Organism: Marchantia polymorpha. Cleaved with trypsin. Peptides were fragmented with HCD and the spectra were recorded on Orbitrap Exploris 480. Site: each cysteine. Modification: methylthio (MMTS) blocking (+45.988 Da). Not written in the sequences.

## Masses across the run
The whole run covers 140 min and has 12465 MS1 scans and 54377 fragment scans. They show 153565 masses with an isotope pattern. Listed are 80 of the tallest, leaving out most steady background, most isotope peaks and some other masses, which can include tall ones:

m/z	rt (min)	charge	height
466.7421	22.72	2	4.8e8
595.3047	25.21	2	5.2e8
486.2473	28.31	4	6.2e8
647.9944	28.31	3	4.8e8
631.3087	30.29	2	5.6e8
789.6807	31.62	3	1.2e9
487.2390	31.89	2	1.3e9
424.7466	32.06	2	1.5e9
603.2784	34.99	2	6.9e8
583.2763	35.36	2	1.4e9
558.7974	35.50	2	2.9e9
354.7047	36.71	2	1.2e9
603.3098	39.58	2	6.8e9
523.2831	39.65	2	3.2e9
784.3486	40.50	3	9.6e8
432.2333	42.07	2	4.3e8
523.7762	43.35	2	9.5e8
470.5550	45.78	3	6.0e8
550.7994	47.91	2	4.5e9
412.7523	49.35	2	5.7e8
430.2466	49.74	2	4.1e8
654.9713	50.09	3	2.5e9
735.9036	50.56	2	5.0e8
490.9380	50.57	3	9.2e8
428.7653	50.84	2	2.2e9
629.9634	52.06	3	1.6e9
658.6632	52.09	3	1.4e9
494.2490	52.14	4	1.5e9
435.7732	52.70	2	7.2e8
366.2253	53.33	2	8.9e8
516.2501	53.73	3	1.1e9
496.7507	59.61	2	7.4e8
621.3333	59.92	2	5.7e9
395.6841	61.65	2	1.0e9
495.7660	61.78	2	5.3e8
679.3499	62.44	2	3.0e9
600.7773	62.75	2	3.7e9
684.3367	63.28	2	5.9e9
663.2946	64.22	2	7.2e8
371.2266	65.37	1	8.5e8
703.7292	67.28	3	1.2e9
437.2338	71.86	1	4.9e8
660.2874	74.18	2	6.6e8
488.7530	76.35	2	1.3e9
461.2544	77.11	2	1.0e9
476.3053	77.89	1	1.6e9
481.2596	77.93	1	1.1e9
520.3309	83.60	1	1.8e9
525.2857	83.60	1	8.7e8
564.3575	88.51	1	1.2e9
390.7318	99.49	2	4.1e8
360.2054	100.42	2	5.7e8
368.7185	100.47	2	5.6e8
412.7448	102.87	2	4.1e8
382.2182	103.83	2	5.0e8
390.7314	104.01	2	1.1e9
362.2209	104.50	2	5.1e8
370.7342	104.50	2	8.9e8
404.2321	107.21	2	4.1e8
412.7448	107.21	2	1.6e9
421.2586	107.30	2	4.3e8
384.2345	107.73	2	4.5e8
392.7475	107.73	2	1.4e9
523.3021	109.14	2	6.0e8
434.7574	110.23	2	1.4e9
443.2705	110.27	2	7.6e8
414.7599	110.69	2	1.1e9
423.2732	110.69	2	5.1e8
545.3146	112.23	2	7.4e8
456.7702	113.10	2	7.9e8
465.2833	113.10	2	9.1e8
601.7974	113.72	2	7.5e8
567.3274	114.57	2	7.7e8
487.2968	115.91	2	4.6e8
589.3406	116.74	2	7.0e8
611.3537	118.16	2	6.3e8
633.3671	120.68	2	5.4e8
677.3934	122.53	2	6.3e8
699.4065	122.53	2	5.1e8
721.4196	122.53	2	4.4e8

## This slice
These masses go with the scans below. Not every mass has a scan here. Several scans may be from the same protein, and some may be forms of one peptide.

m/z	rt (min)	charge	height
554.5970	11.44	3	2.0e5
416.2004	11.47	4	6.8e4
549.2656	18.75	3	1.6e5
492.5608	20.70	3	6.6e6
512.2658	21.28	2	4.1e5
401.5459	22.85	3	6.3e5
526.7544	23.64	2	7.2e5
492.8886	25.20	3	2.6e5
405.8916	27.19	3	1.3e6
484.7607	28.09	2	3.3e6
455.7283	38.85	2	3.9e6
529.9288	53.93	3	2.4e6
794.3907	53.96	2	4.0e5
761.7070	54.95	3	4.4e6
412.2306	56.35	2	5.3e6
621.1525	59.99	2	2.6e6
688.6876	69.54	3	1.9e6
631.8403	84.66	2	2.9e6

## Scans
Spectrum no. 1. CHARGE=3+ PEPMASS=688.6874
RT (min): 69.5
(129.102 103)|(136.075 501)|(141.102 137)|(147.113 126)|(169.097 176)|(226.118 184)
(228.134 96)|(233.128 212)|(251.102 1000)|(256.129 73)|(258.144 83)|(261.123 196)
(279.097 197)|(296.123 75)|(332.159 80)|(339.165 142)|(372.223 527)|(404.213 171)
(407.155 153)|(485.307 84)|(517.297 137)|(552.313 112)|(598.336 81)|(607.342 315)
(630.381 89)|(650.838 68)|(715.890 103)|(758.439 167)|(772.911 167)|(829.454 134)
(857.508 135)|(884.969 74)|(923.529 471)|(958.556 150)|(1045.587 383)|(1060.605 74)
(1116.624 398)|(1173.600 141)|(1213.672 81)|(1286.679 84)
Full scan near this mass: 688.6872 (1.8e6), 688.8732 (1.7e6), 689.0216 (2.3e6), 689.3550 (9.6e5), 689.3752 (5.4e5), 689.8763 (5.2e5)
Peptide: DYQLNLQEHPAAAQLPQK
P(correct): 99%
Identified fragments: 251.10 -> a2, 372.22 -> y3, 136.08 -> Imm-Y, 923.53 -> y9, 279.10 -> b2, 226.12 -> int(PQ), 169.10 -> int(PA), 772.91 -> y14(2+), 407.16 -> b3, 141.10 -> int(PA-CO), 829.45 -> y15(2+), 147.11 -> y1, 552.31 -> int(PAAAQL), 129.10 -> y1-H2O, 715.89 -> y13(2+), 228.13 -> int(LN), 485.31 -> y4, 258.14 -> y2-NH3, 884.97 -> y16-NH3(2+), 650.84 -> y12-NH3(2+)
Likely interfering peptide: YPASTVQILGAEK [z=2] - 261.12 -> b2, 332.16 -> b3, 404.21 -> y4, 517.30 -> y5, 630.38 -> y6, 758.44 -> y7, 857.51 -> y8, 958.56 -> y9, 1045.59 -> y10, 1116.62 -> y11, 1213.67 -> y12

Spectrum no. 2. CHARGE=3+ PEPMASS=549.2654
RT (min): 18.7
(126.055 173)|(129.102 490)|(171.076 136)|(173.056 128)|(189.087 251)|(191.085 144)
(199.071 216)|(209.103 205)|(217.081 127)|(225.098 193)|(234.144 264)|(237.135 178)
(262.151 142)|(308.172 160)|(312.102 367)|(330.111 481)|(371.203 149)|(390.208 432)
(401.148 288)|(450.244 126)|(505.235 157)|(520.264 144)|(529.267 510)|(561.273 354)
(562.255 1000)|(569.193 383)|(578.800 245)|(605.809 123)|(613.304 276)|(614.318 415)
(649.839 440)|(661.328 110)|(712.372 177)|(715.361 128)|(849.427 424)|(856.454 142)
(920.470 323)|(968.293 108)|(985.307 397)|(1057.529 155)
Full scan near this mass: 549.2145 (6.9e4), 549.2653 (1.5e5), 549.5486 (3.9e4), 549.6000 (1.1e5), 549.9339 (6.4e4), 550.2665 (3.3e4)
Peptide: ESMAAVHAHVNQHSK
P(correct): 99%
Identified fragments: 529.27 -> y9(2+), 129.10 -> y1-H2O, 330.11 -> b3-H2O, 649.84 -> y12(2+), 849.43 -> y7, 614.32 -> y11(2+), 920.47 -> y8, 401.15 -> b4-H2O, 613.30 -> y5, 234.14 -> y2, 189.09 -> a2, 578.80 -> y10(2+), 199.07 -> b2-H2O, 209.10 -> int(HA), 225.10 -> int(HS), 237.14 -> int(VH), 712.37 -> y6, 308.17 -> int(AVH), 1057.53 -> y9, 371.20 -> y3, 520.26 -> y9-H2O(2+), 715.36 -> y13(2+), 217.08 -> b2, 605.81 -> y11-NH3(2+)

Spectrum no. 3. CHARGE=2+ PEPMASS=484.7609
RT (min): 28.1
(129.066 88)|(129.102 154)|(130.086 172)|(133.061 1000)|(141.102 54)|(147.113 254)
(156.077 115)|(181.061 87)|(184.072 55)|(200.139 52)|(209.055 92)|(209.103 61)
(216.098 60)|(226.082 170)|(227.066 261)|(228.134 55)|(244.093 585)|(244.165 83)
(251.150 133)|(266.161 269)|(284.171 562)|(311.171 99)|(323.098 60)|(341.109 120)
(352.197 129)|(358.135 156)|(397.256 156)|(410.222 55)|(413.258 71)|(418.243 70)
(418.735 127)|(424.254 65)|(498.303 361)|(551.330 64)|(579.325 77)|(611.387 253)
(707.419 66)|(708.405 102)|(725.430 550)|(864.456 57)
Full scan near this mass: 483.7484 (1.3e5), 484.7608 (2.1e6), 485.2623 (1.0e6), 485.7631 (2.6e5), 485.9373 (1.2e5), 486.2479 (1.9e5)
Peptide: DQNLTLHK
P(correct): 99%
Identified fragments: 244.09 -> b2, 284.17 -> y2, 725.43 -> y6, 498.30 -> y4, 266.16 -> y2-H2O, 227.07 -> b2-NH3, 147.11 -> y1, 611.39 -> y5, 130.09 -> y1-NH3, 226.08 -> b2-H2O, 358.14 -> b3, 397.26 -> y3, 129.10 -> y1-H2O, 251.15 -> int(LH), 352.20 -> int(TLH), 418.74 -> y7-NH3(2+), 341.11 -> b3-NH3, 708.41 -> y6-NH3, 418.24 -> y7-H2O(2+), 707.42 -> y6-H2O, 216.10 -> a2, 228.13 -> int(NL), 200.14 -> int(NL-CO)

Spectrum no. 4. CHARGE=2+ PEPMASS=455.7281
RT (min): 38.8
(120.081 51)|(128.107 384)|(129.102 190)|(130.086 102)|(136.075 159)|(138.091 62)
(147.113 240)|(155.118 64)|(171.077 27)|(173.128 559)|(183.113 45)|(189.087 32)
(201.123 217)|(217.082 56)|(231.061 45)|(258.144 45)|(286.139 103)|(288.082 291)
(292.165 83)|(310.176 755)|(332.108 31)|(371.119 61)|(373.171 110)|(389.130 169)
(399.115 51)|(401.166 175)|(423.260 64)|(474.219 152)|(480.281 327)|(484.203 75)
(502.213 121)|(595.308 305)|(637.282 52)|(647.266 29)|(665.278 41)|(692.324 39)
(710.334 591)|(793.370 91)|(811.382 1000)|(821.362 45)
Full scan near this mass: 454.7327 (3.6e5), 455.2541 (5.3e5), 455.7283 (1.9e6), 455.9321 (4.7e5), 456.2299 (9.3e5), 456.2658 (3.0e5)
Peptide: VTDDGLYK
P(correct): 99%
Identified fragments: 811.38 -> y7, 310.18 -> y2, 710.33 -> y6, 173.13 -> a2, 480.28 -> y4, 595.31 -> y5, 288.08 -> int(DDG), 147.11 -> y1, 201.12 -> b2, 129.10 -> y1-H2O, 401.17 -> int(DDGL), 389.13 -> int(TDDG), 136.08 -> Imm-Y, 286.14 -> int(DGL), 130.09 -> y1-NH3, 793.37 -> y7-H2O, 292.17 -> y2-H2O, 423.26 -> y3, 217.08 -> int(TD), 231.06 -> int(DD), 183.11 -> b2-H2O, 692.32 -> y6-H2O, 189.09 -> int(TD-CO), 332.11 -> int(TDD)

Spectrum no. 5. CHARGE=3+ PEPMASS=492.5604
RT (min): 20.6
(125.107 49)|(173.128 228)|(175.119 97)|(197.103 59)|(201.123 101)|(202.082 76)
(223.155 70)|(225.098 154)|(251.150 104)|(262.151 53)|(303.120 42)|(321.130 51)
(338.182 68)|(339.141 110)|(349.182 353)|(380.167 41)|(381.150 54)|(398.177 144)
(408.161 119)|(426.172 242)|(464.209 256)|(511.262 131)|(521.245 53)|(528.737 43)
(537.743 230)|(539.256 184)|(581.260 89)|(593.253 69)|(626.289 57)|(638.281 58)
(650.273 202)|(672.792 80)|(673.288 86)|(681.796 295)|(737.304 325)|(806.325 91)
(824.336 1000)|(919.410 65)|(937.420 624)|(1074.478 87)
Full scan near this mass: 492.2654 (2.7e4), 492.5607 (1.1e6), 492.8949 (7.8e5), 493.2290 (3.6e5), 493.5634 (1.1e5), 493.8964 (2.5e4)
Peptide: LSNSHLSSGEDSSR
P(correct): 99%
Identified fragments: 824.34 -> y8, 937.42 -> y9, 349.18 -> y3, 737.30 -> y7, 681.80 -> y13(2+), 464.21 -> y4, 426.17 -> int(SNSH), 537.74 -> y10(2+), 173.13 -> a2, 650.27 -> y6, 539.26 -> b5, 225.10 -> int(SH), 511.26 -> a5, 339.14 -> int(NSH), 251.15 -> int(HL), 201.12 -> b2, 175.12 -> y1, 806.33 -> y8-H2O, 581.26 -> y11(2+), 1074.48 -> y10, 673.29 -> y13-NH3(2+), 672.79 -> y13-H2O(2+), 202.08 -> int(SN), 223.16 -> int(HL-CO), 593.25 -> y5, 338.18 -> int(SHL), 919.41 -> y9-H2O, 197.10 -> int(SH-CO), 638.28 -> y12(2+), 262.15 -> y2, 521.25 -> b5-H2O, 321.13 -> int(NSH-H2O), 528.74 -> y10-H2O(2+)

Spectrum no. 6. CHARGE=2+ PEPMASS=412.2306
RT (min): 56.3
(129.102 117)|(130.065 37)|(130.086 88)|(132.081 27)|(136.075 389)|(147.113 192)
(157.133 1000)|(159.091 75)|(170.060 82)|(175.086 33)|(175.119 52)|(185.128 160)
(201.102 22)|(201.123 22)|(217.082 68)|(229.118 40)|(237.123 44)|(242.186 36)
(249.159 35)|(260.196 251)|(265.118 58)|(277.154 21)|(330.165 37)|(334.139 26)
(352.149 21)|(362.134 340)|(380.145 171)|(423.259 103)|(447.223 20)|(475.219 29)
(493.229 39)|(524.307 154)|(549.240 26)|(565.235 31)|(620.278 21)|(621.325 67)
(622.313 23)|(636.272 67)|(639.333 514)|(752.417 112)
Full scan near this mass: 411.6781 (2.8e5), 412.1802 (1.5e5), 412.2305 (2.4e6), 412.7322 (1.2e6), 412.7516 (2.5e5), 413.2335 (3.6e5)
Peptide: ALDTYLK
P(correct): 95%
Identified fragments: 157.13 -> a2, 639.33 -> y5, 136.08 -> Imm-Y, 362.13 -> int(DTY-H2O), 260.20 -> y2, 147.11 -> y1, 380.15 -> int(DTY), 185.13 -> b2, 524.31 -> y4, 129.10 -> y1-H2O, 752.42 -> y6, 423.26 -> y3, 130.09 -> y1-NH3, 217.08 -> int(DT), 621.33 -> y5-H2O, 265.12 -> int(TY), 237.12 -> int(TY-CO), 229.12 -> int(LD), 493.23 -> int(LDTY), 330.17 -> int(LDT), 242.19 -> y2-H2O, 249.16 -> int(YL-CO), 622.31 -> y5-NH3, 201.12 -> int(LD-CO), 277.15 -> int(YL)

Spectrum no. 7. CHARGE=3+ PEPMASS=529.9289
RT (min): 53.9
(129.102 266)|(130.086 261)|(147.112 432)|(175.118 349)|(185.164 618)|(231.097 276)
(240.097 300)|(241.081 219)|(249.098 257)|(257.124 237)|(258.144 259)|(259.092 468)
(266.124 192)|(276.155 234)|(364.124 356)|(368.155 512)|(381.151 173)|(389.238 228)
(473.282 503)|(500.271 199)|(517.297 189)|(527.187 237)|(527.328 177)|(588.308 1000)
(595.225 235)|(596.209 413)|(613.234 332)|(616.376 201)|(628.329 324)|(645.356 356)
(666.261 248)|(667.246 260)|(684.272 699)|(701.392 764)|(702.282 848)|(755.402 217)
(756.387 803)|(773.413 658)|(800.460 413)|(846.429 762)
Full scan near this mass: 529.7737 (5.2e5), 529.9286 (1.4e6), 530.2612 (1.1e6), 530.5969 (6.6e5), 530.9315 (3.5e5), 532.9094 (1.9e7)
Peptide: QHDYSAIQQQLEK
P(correct): 99%
Identified fragments: 702.28 -> b6, 756.39 -> y6-NH3, 684.27 -> b6-H2O, 773.41 -> y6, 147.11 -> y1, 645.36 -> y5, 364.12 -> b3-NH3, 613.23 -> b5-H2O, 628.33 -> y5-NH3, 129.10 -> y1-H2O, 130.09 -> y1-NH3, 258.14 -> y2-H2O, 249.10 -> b2-NH3, 257.12 -> int(QQ), 527.19 -> b4-NH3, 276.16 -> y2, 389.24 -> y3, 755.40 -> y6-H2O, 500.27 -> y4-NH3, 266.12 -> b2, 517.30 -> y4, 381.15 -> b3

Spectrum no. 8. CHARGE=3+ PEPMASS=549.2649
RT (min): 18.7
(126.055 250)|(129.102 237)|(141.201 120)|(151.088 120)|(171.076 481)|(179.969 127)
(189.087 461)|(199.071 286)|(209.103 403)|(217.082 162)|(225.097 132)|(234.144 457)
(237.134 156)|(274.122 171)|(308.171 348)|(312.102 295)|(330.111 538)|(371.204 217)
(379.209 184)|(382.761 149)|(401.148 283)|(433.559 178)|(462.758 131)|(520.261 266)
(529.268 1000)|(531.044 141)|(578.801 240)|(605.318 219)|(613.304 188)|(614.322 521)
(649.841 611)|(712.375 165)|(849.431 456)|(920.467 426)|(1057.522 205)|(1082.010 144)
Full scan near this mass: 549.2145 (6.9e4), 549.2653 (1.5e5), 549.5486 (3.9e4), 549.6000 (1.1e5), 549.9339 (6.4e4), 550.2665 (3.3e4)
Same precursor as scan 2 and at about the same time. Recurring here: that scan's y6, y7, y8, y9, y9(2+), y10(2+), y11(2+) and y12(2+).
Peptide: ESMAAVHAHVNQHSK
P(correct): 99%
Identified fragments: 529.27 -> y9(2+), 649.84 -> y12(2+), 330.11 -> b3-H2O, 614.32 -> y11(2+), 189.09 -> a2, 234.14 -> y2, 849.43 -> y7, 920.47 -> y8, 209.10 -> int(HA), 308.17 -> int(AVH), 199.07 -> b2-H2O, 401.15 -> b4-H2O, 520.26 -> y9-H2O(2+), 578.80 -> y10(2+), 129.10 -> y1-H2O, 605.32 -> y11-H2O(2+), 371.20 -> y3, 1057.52 -> y9, 613.30 -> y5, 379.21 -> int(AAVH), 433.56 -> y12(3+), 274.12 -> int(MAA), 712.38 -> y6, 217.08 -> b2, 237.13 -> int(VH), 225.10 -> int(HS)

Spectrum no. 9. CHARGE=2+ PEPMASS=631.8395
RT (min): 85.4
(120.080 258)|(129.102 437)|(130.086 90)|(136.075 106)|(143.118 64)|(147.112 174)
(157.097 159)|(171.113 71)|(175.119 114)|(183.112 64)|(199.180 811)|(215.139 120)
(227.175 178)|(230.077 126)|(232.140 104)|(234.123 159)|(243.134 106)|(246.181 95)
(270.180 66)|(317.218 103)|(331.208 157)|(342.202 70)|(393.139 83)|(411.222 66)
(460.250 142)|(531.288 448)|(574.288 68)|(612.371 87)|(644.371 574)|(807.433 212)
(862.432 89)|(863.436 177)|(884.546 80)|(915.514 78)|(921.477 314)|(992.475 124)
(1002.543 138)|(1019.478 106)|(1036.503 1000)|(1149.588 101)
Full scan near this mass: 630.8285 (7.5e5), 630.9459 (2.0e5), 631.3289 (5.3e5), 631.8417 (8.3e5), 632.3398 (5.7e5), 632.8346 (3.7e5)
Peptide: LIDNYLAEVGR
P(correct): 99%
Identified fragments: 1036.50 -> y9, 199.18 -> a2, 644.37 -> y6, 531.29 -> y5, 129.10 -> int(VG-CO), 921.48 -> y8, 807.43 -> y7, 227.18 -> b2, 157.10 -> int(VG), 331.21 -> y3, 460.25 -> y4, 230.08 -> int(DN), 175.12 -> y1, 136.08 -> Imm-Y, 1019.48 -> y9-NH3, 232.14 -> y2, 1149.59 -> y10, 393.14 -> int(DNY), 342.20 -> b3

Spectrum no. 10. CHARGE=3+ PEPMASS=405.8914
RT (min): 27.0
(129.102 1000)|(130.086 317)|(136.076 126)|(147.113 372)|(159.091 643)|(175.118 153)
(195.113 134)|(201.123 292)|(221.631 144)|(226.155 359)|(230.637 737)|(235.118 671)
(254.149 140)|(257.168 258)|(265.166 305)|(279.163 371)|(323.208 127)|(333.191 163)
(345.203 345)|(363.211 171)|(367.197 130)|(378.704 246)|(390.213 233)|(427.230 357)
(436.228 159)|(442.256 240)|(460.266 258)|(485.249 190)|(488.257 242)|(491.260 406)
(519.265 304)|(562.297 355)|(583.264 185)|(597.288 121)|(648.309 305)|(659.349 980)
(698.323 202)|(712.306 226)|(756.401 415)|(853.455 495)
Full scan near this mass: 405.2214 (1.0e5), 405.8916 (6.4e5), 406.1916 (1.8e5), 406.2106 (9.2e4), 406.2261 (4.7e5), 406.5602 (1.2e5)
Peptide: HPKPPPATGWK
P(correct): 99%
Identified fragments: 129.10 -> y1-H2O, 659.35 -> y6, 230.64 -> b4(2+), 235.12 -> b2, 159.09 -> Imm-W, 853.46 -> y8, 756.40 -> y7, 491.26 -> y4, 147.11 -> y1, 279.16 -> b5(2+), 226.16 -> int(PK), 427.23 -> y8(2+), 562.30 -> y5, 345.20 -> b3-H2O, 130.09 -> y1-NH3, 460.27 -> b4, 378.70 -> y7(2+), 442.26 -> b4-H2O, 390.21 -> y3, 363.21 -> b3, 333.19 -> y2, 221.63 -> b4-H2O(2+), 195.11 -> int(PP), 367.20 -> int(PPAT), 323.21 -> int(PKP)

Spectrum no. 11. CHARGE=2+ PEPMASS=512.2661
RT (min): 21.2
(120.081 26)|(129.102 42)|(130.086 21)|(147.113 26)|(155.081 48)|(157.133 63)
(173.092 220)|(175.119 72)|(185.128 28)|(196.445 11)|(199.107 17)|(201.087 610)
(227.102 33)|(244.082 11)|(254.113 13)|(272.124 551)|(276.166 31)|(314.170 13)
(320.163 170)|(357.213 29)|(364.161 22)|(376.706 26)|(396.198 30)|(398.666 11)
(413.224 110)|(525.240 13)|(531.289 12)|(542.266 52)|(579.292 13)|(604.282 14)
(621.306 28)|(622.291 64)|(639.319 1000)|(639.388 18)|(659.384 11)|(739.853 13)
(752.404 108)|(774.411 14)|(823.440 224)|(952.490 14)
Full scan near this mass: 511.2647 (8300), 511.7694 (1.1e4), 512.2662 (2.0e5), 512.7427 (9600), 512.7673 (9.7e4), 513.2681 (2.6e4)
Peptide: AEALPEHTR
P(correct): 90%
Identified fragments: 639.32 -> y5, 201.09 -> b2, 272.12 -> b3, 823.44 -> y7, 173.09 -> a2, 320.16 -> y5(2+), 413.22 -> y3, 752.40 -> y6, 175.12 -> y1, 622.29 -> y5-NH3, 157.13 -> int(AL-CO), 542.27 -> y4, 227.10 -> int(PE), 276.17 -> y2, 396.20 -> y3-NH3, 621.31 -> y5-H2O, 185.13 -> int(AL), 376.71 -> y6(2+), 364.16 -> int(PEH), 199.11 -> int(PE-CO), 952.49 -> y8, 314.17 -> int(EAL), 525.24 -> y4-NH3, 254.11 -> b3-H2O

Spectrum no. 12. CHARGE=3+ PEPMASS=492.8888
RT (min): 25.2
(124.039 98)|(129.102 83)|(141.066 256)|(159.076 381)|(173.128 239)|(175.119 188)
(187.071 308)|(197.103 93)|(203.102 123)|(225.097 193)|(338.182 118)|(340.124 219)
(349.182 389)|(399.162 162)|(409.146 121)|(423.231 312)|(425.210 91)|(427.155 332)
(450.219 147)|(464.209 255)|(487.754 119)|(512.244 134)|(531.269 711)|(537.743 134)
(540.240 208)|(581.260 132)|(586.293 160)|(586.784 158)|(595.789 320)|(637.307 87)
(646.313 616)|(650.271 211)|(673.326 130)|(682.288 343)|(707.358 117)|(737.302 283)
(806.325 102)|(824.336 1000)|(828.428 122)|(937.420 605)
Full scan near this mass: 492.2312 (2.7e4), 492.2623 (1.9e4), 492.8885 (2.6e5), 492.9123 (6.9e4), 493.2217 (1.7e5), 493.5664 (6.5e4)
Relative to scan 5, this peptide measures about 0.99 Da heavier. Recurring here: that scan's y3, y4, y6, y7, y8, y9, y10(2+) and y11(2+). Shifted by that mass, divided by the ion's charge: that scan's b5 to 540.24, y13(2+) to 682.29.
Peptide: LSN[+0.9840]SHLSSGEDSSR
P(correct): 98%
Identified fragments: 824.34 -> y8, 937.42 -> y9, 349.18 -> y3, 159.08 -> int(GE-CO), 682.29 -> y13(2+), 427.16 -> int(SN[+0.9840]SH), 187.07 -> int(GE), 737.30 -> y7, 464.21 -> y4, 173.13 -> a2, 340.12 -> int(N[+0.9840]SH), 650.27 -> y6, 540.24 -> b5, 225.10 -> int(SH), 175.12 -> y1, 537.74 -> y10(2+), 512.24 -> a5, 581.26 -> y11(2+), 338.18 -> int(SHL), 806.33 -> y8-H2O, 197.10 -> int(SH-CO), 425.21 -> int(SHLS)

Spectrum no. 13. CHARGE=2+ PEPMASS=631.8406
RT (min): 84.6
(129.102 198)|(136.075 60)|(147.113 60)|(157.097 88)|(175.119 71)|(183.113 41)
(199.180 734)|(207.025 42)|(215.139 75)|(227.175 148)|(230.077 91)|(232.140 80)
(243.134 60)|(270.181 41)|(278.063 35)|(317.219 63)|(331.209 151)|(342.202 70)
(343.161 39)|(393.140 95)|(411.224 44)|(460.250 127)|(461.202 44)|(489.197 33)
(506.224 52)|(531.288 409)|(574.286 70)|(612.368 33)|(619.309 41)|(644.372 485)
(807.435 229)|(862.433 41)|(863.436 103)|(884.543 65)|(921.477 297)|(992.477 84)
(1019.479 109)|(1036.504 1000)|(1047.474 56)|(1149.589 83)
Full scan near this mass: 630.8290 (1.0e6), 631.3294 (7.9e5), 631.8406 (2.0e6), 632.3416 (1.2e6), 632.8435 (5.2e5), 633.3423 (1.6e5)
The same precursor as scan 9. Shared peaks include that scan's y3, y4, y5, y6, y7, y8, y9 and y10.
Peptide: LIDNYLAEVGR
P(correct): 99%
Identified fragments: 1036.50 -> y9, 199.18 -> a2, 644.37 -> y6, 531.29 -> y5, 921.48 -> y8, 807.44 -> y7, 129.10 -> int(VG-CO), 331.21 -> y3, 227.18 -> b2, 460.25 -> y4, 1019.48 -> y9-NH3, 393.14 -> int(DNY), 230.08 -> int(DN), 157.10 -> int(VG), 1149.59 -> y10, 232.14 -> y2, 175.12 -> y1, 342.20 -> b3, 136.08 -> Imm-Y, 506.22 -> int(IDNY), 619.31 -> b5, 343.16 -> int(IDN)

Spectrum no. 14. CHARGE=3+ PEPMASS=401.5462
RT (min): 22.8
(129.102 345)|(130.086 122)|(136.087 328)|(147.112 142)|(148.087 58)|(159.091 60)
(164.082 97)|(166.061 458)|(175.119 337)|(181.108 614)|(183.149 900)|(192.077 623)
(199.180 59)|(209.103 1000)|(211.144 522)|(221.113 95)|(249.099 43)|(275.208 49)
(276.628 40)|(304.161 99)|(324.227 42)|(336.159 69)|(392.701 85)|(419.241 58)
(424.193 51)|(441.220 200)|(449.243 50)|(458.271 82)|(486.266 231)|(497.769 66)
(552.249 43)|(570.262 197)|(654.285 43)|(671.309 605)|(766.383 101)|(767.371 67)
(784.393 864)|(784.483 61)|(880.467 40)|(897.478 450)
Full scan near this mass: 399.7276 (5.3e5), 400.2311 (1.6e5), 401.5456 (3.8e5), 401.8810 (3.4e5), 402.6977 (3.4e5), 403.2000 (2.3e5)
Peptide: AHPLLTEHER
P(correct): 99%
Identified fragments: 209.10 -> b2, 183.15 -> int(PL-CO), 784.39 -> y6, 181.11 -> a2, 671.31 -> y5, 211.14 -> int(PL), 897.48 -> y7, 175.12 -> y1, 441.22 -> y3, 570.26 -> y4, 766.38 -> y6-H2O, 304.16 -> y2, 221.11 -> y3(2+), 392.70 -> y6(2+), 336.16 -> y5(2+), 767.37 -> y6-NH3, 497.77 -> y8(2+), 419.24 -> b4, 424.19 -> y3-NH3, 449.24 -> y7(2+), 552.25 -> y4-H2O, 654.29 -> y5-NH3, 324.23 -> int(PLL), 276.63 -> y4-H2O(2+)

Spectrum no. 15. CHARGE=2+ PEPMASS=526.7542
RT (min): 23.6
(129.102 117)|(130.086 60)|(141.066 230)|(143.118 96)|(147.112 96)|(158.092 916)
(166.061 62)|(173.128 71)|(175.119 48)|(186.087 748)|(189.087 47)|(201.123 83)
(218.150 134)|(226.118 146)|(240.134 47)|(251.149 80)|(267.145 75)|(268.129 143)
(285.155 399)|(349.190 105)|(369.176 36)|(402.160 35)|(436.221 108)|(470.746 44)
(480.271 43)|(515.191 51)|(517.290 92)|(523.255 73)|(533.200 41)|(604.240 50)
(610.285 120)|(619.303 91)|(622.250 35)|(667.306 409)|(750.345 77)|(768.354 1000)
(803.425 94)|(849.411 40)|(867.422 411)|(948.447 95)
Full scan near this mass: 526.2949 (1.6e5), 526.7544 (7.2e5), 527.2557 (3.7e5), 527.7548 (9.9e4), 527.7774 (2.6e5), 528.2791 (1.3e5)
Peptide: NAVTGSSSMAK
P(correct): 99%
Identified fragments: 768.35 -> y8, 158.09 -> a2, 186.09 -> b2, 867.42 -> y9, 667.31 -> y7, 285.16 -> b3, 268.13 -> b3-NH3, 218.15 -> y2, 610.29 -> y6, 129.10 -> y1-H2O, 436.22 -> y4, 349.19 -> y3, 147.11 -> y1, 201.12 -> y2-NH3, 750.35 -> y8-H2O, 267.15 -> b3-H2O, 523.26 -> y5, 130.09 -> y1-NH3, 849.41 -> y9-H2O, 369.18 -> b4-NH3

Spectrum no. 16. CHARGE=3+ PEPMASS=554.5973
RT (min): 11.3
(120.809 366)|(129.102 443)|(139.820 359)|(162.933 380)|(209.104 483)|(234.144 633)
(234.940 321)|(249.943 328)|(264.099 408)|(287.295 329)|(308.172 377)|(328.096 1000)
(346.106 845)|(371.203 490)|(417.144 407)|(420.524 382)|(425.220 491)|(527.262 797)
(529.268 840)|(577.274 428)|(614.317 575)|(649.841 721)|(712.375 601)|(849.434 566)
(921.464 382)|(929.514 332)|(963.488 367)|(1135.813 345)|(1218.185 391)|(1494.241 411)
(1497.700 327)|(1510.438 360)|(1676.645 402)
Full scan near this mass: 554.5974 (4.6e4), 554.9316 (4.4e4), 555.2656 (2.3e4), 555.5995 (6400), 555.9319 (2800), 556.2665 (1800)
Relative to scan 2, the neutral mass is about 16.00 Da heavier. Recurring here: scan 2's y2, y3, y6, y7, y9(2+), y11(2+) and y12(2+).
Peptide: ESM[+15.9949]AAVHAHVNQHSK
P(correct): 99%
Identified fragments: 346.11 -> b3-H2O, 529.27 -> y9(2+), 649.84 -> y12(2+), 234.14 -> y2, 712.38 -> y6, 614.32 -> y11(2+), 849.43 -> y7, 425.22 -> y7(2+), 371.20 -> y3, 129.10 -> y1-H2O, 417.14 -> b4-H2O, 308.17 -> int(AVH)

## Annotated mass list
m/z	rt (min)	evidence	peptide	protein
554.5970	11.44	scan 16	ESM[+15.9949]AAVHAHVNQHSK	NPH3 domain-containing protein (A0AAF6BJA3)
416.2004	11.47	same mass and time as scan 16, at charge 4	ESM[+15.9949]AAVHAHVNQHSK	NPH3 domain-containing protein (A0AAF6BJA3)
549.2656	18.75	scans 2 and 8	ESMAAVHAHVNQHSK	NPH3 domain-containing protein (A0AAF6BJA3)
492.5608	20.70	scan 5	LSNSHLSSGEDSSR	NPH3 domain-containing protein (A0AAF6BJA3)
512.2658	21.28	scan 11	AEALPEHTR	NPH3 domain-containing protein (A0AAF6BJA3)
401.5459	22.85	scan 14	AHPLLTEHER	NPH3 domain-containing protein (A0AAF6BJA3)
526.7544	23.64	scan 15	NAVTGSSSMAK	NPH3 domain-containing protein (A0AAF6BJA3)
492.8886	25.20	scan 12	LSN[+0.9840]SHLSSGEDSSR	NPH3 domain-containing protein (A0AAF6BJA3)
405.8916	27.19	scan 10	HPKPPPATGWK	NPH3 domain-containing protein (A0AAF6BJA3)
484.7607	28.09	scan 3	DQNLTLHK	NPH3 domain-containing protein (A0AAF6BJA3)
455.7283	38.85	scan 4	VTDDGLYK	NPH3 domain-containing protein (A0AAF6BJA3)
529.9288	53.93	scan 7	QHDYSAIQQQLEK	NPH3 domain-containing protein (A0AAF6BJA3)
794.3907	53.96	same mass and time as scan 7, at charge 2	QHDYSAIQQQLEK	NPH3 domain-containing protein (A0AAF6BJA3)
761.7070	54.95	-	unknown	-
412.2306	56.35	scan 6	ALDTYLK	NPH3 domain-containing protein (A0AAF6BJA3)
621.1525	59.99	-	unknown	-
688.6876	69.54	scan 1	DYQLNLQEHPAAAQLPQK	NPH3 domain-containing protein (A0AAF6BJA3)
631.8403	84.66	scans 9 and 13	LIDNYLAEVGR	NPH3 domain-containing protein (A0AAF6BJA3)

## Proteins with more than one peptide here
- Scans 1, 2, 3, 4, 5, 6, 7, 8, 9, 10, 11, 12, 13, 14, 15 and 16: 12 peptides of NPH3 domain-containing protein (Mp_5g17270, A0AAF6BJA3). These scans cover residues 489-507, 512-545, 589-599, 668-680, 684-694, 870-884, 926-943 and 971-984 of its 1016 residues.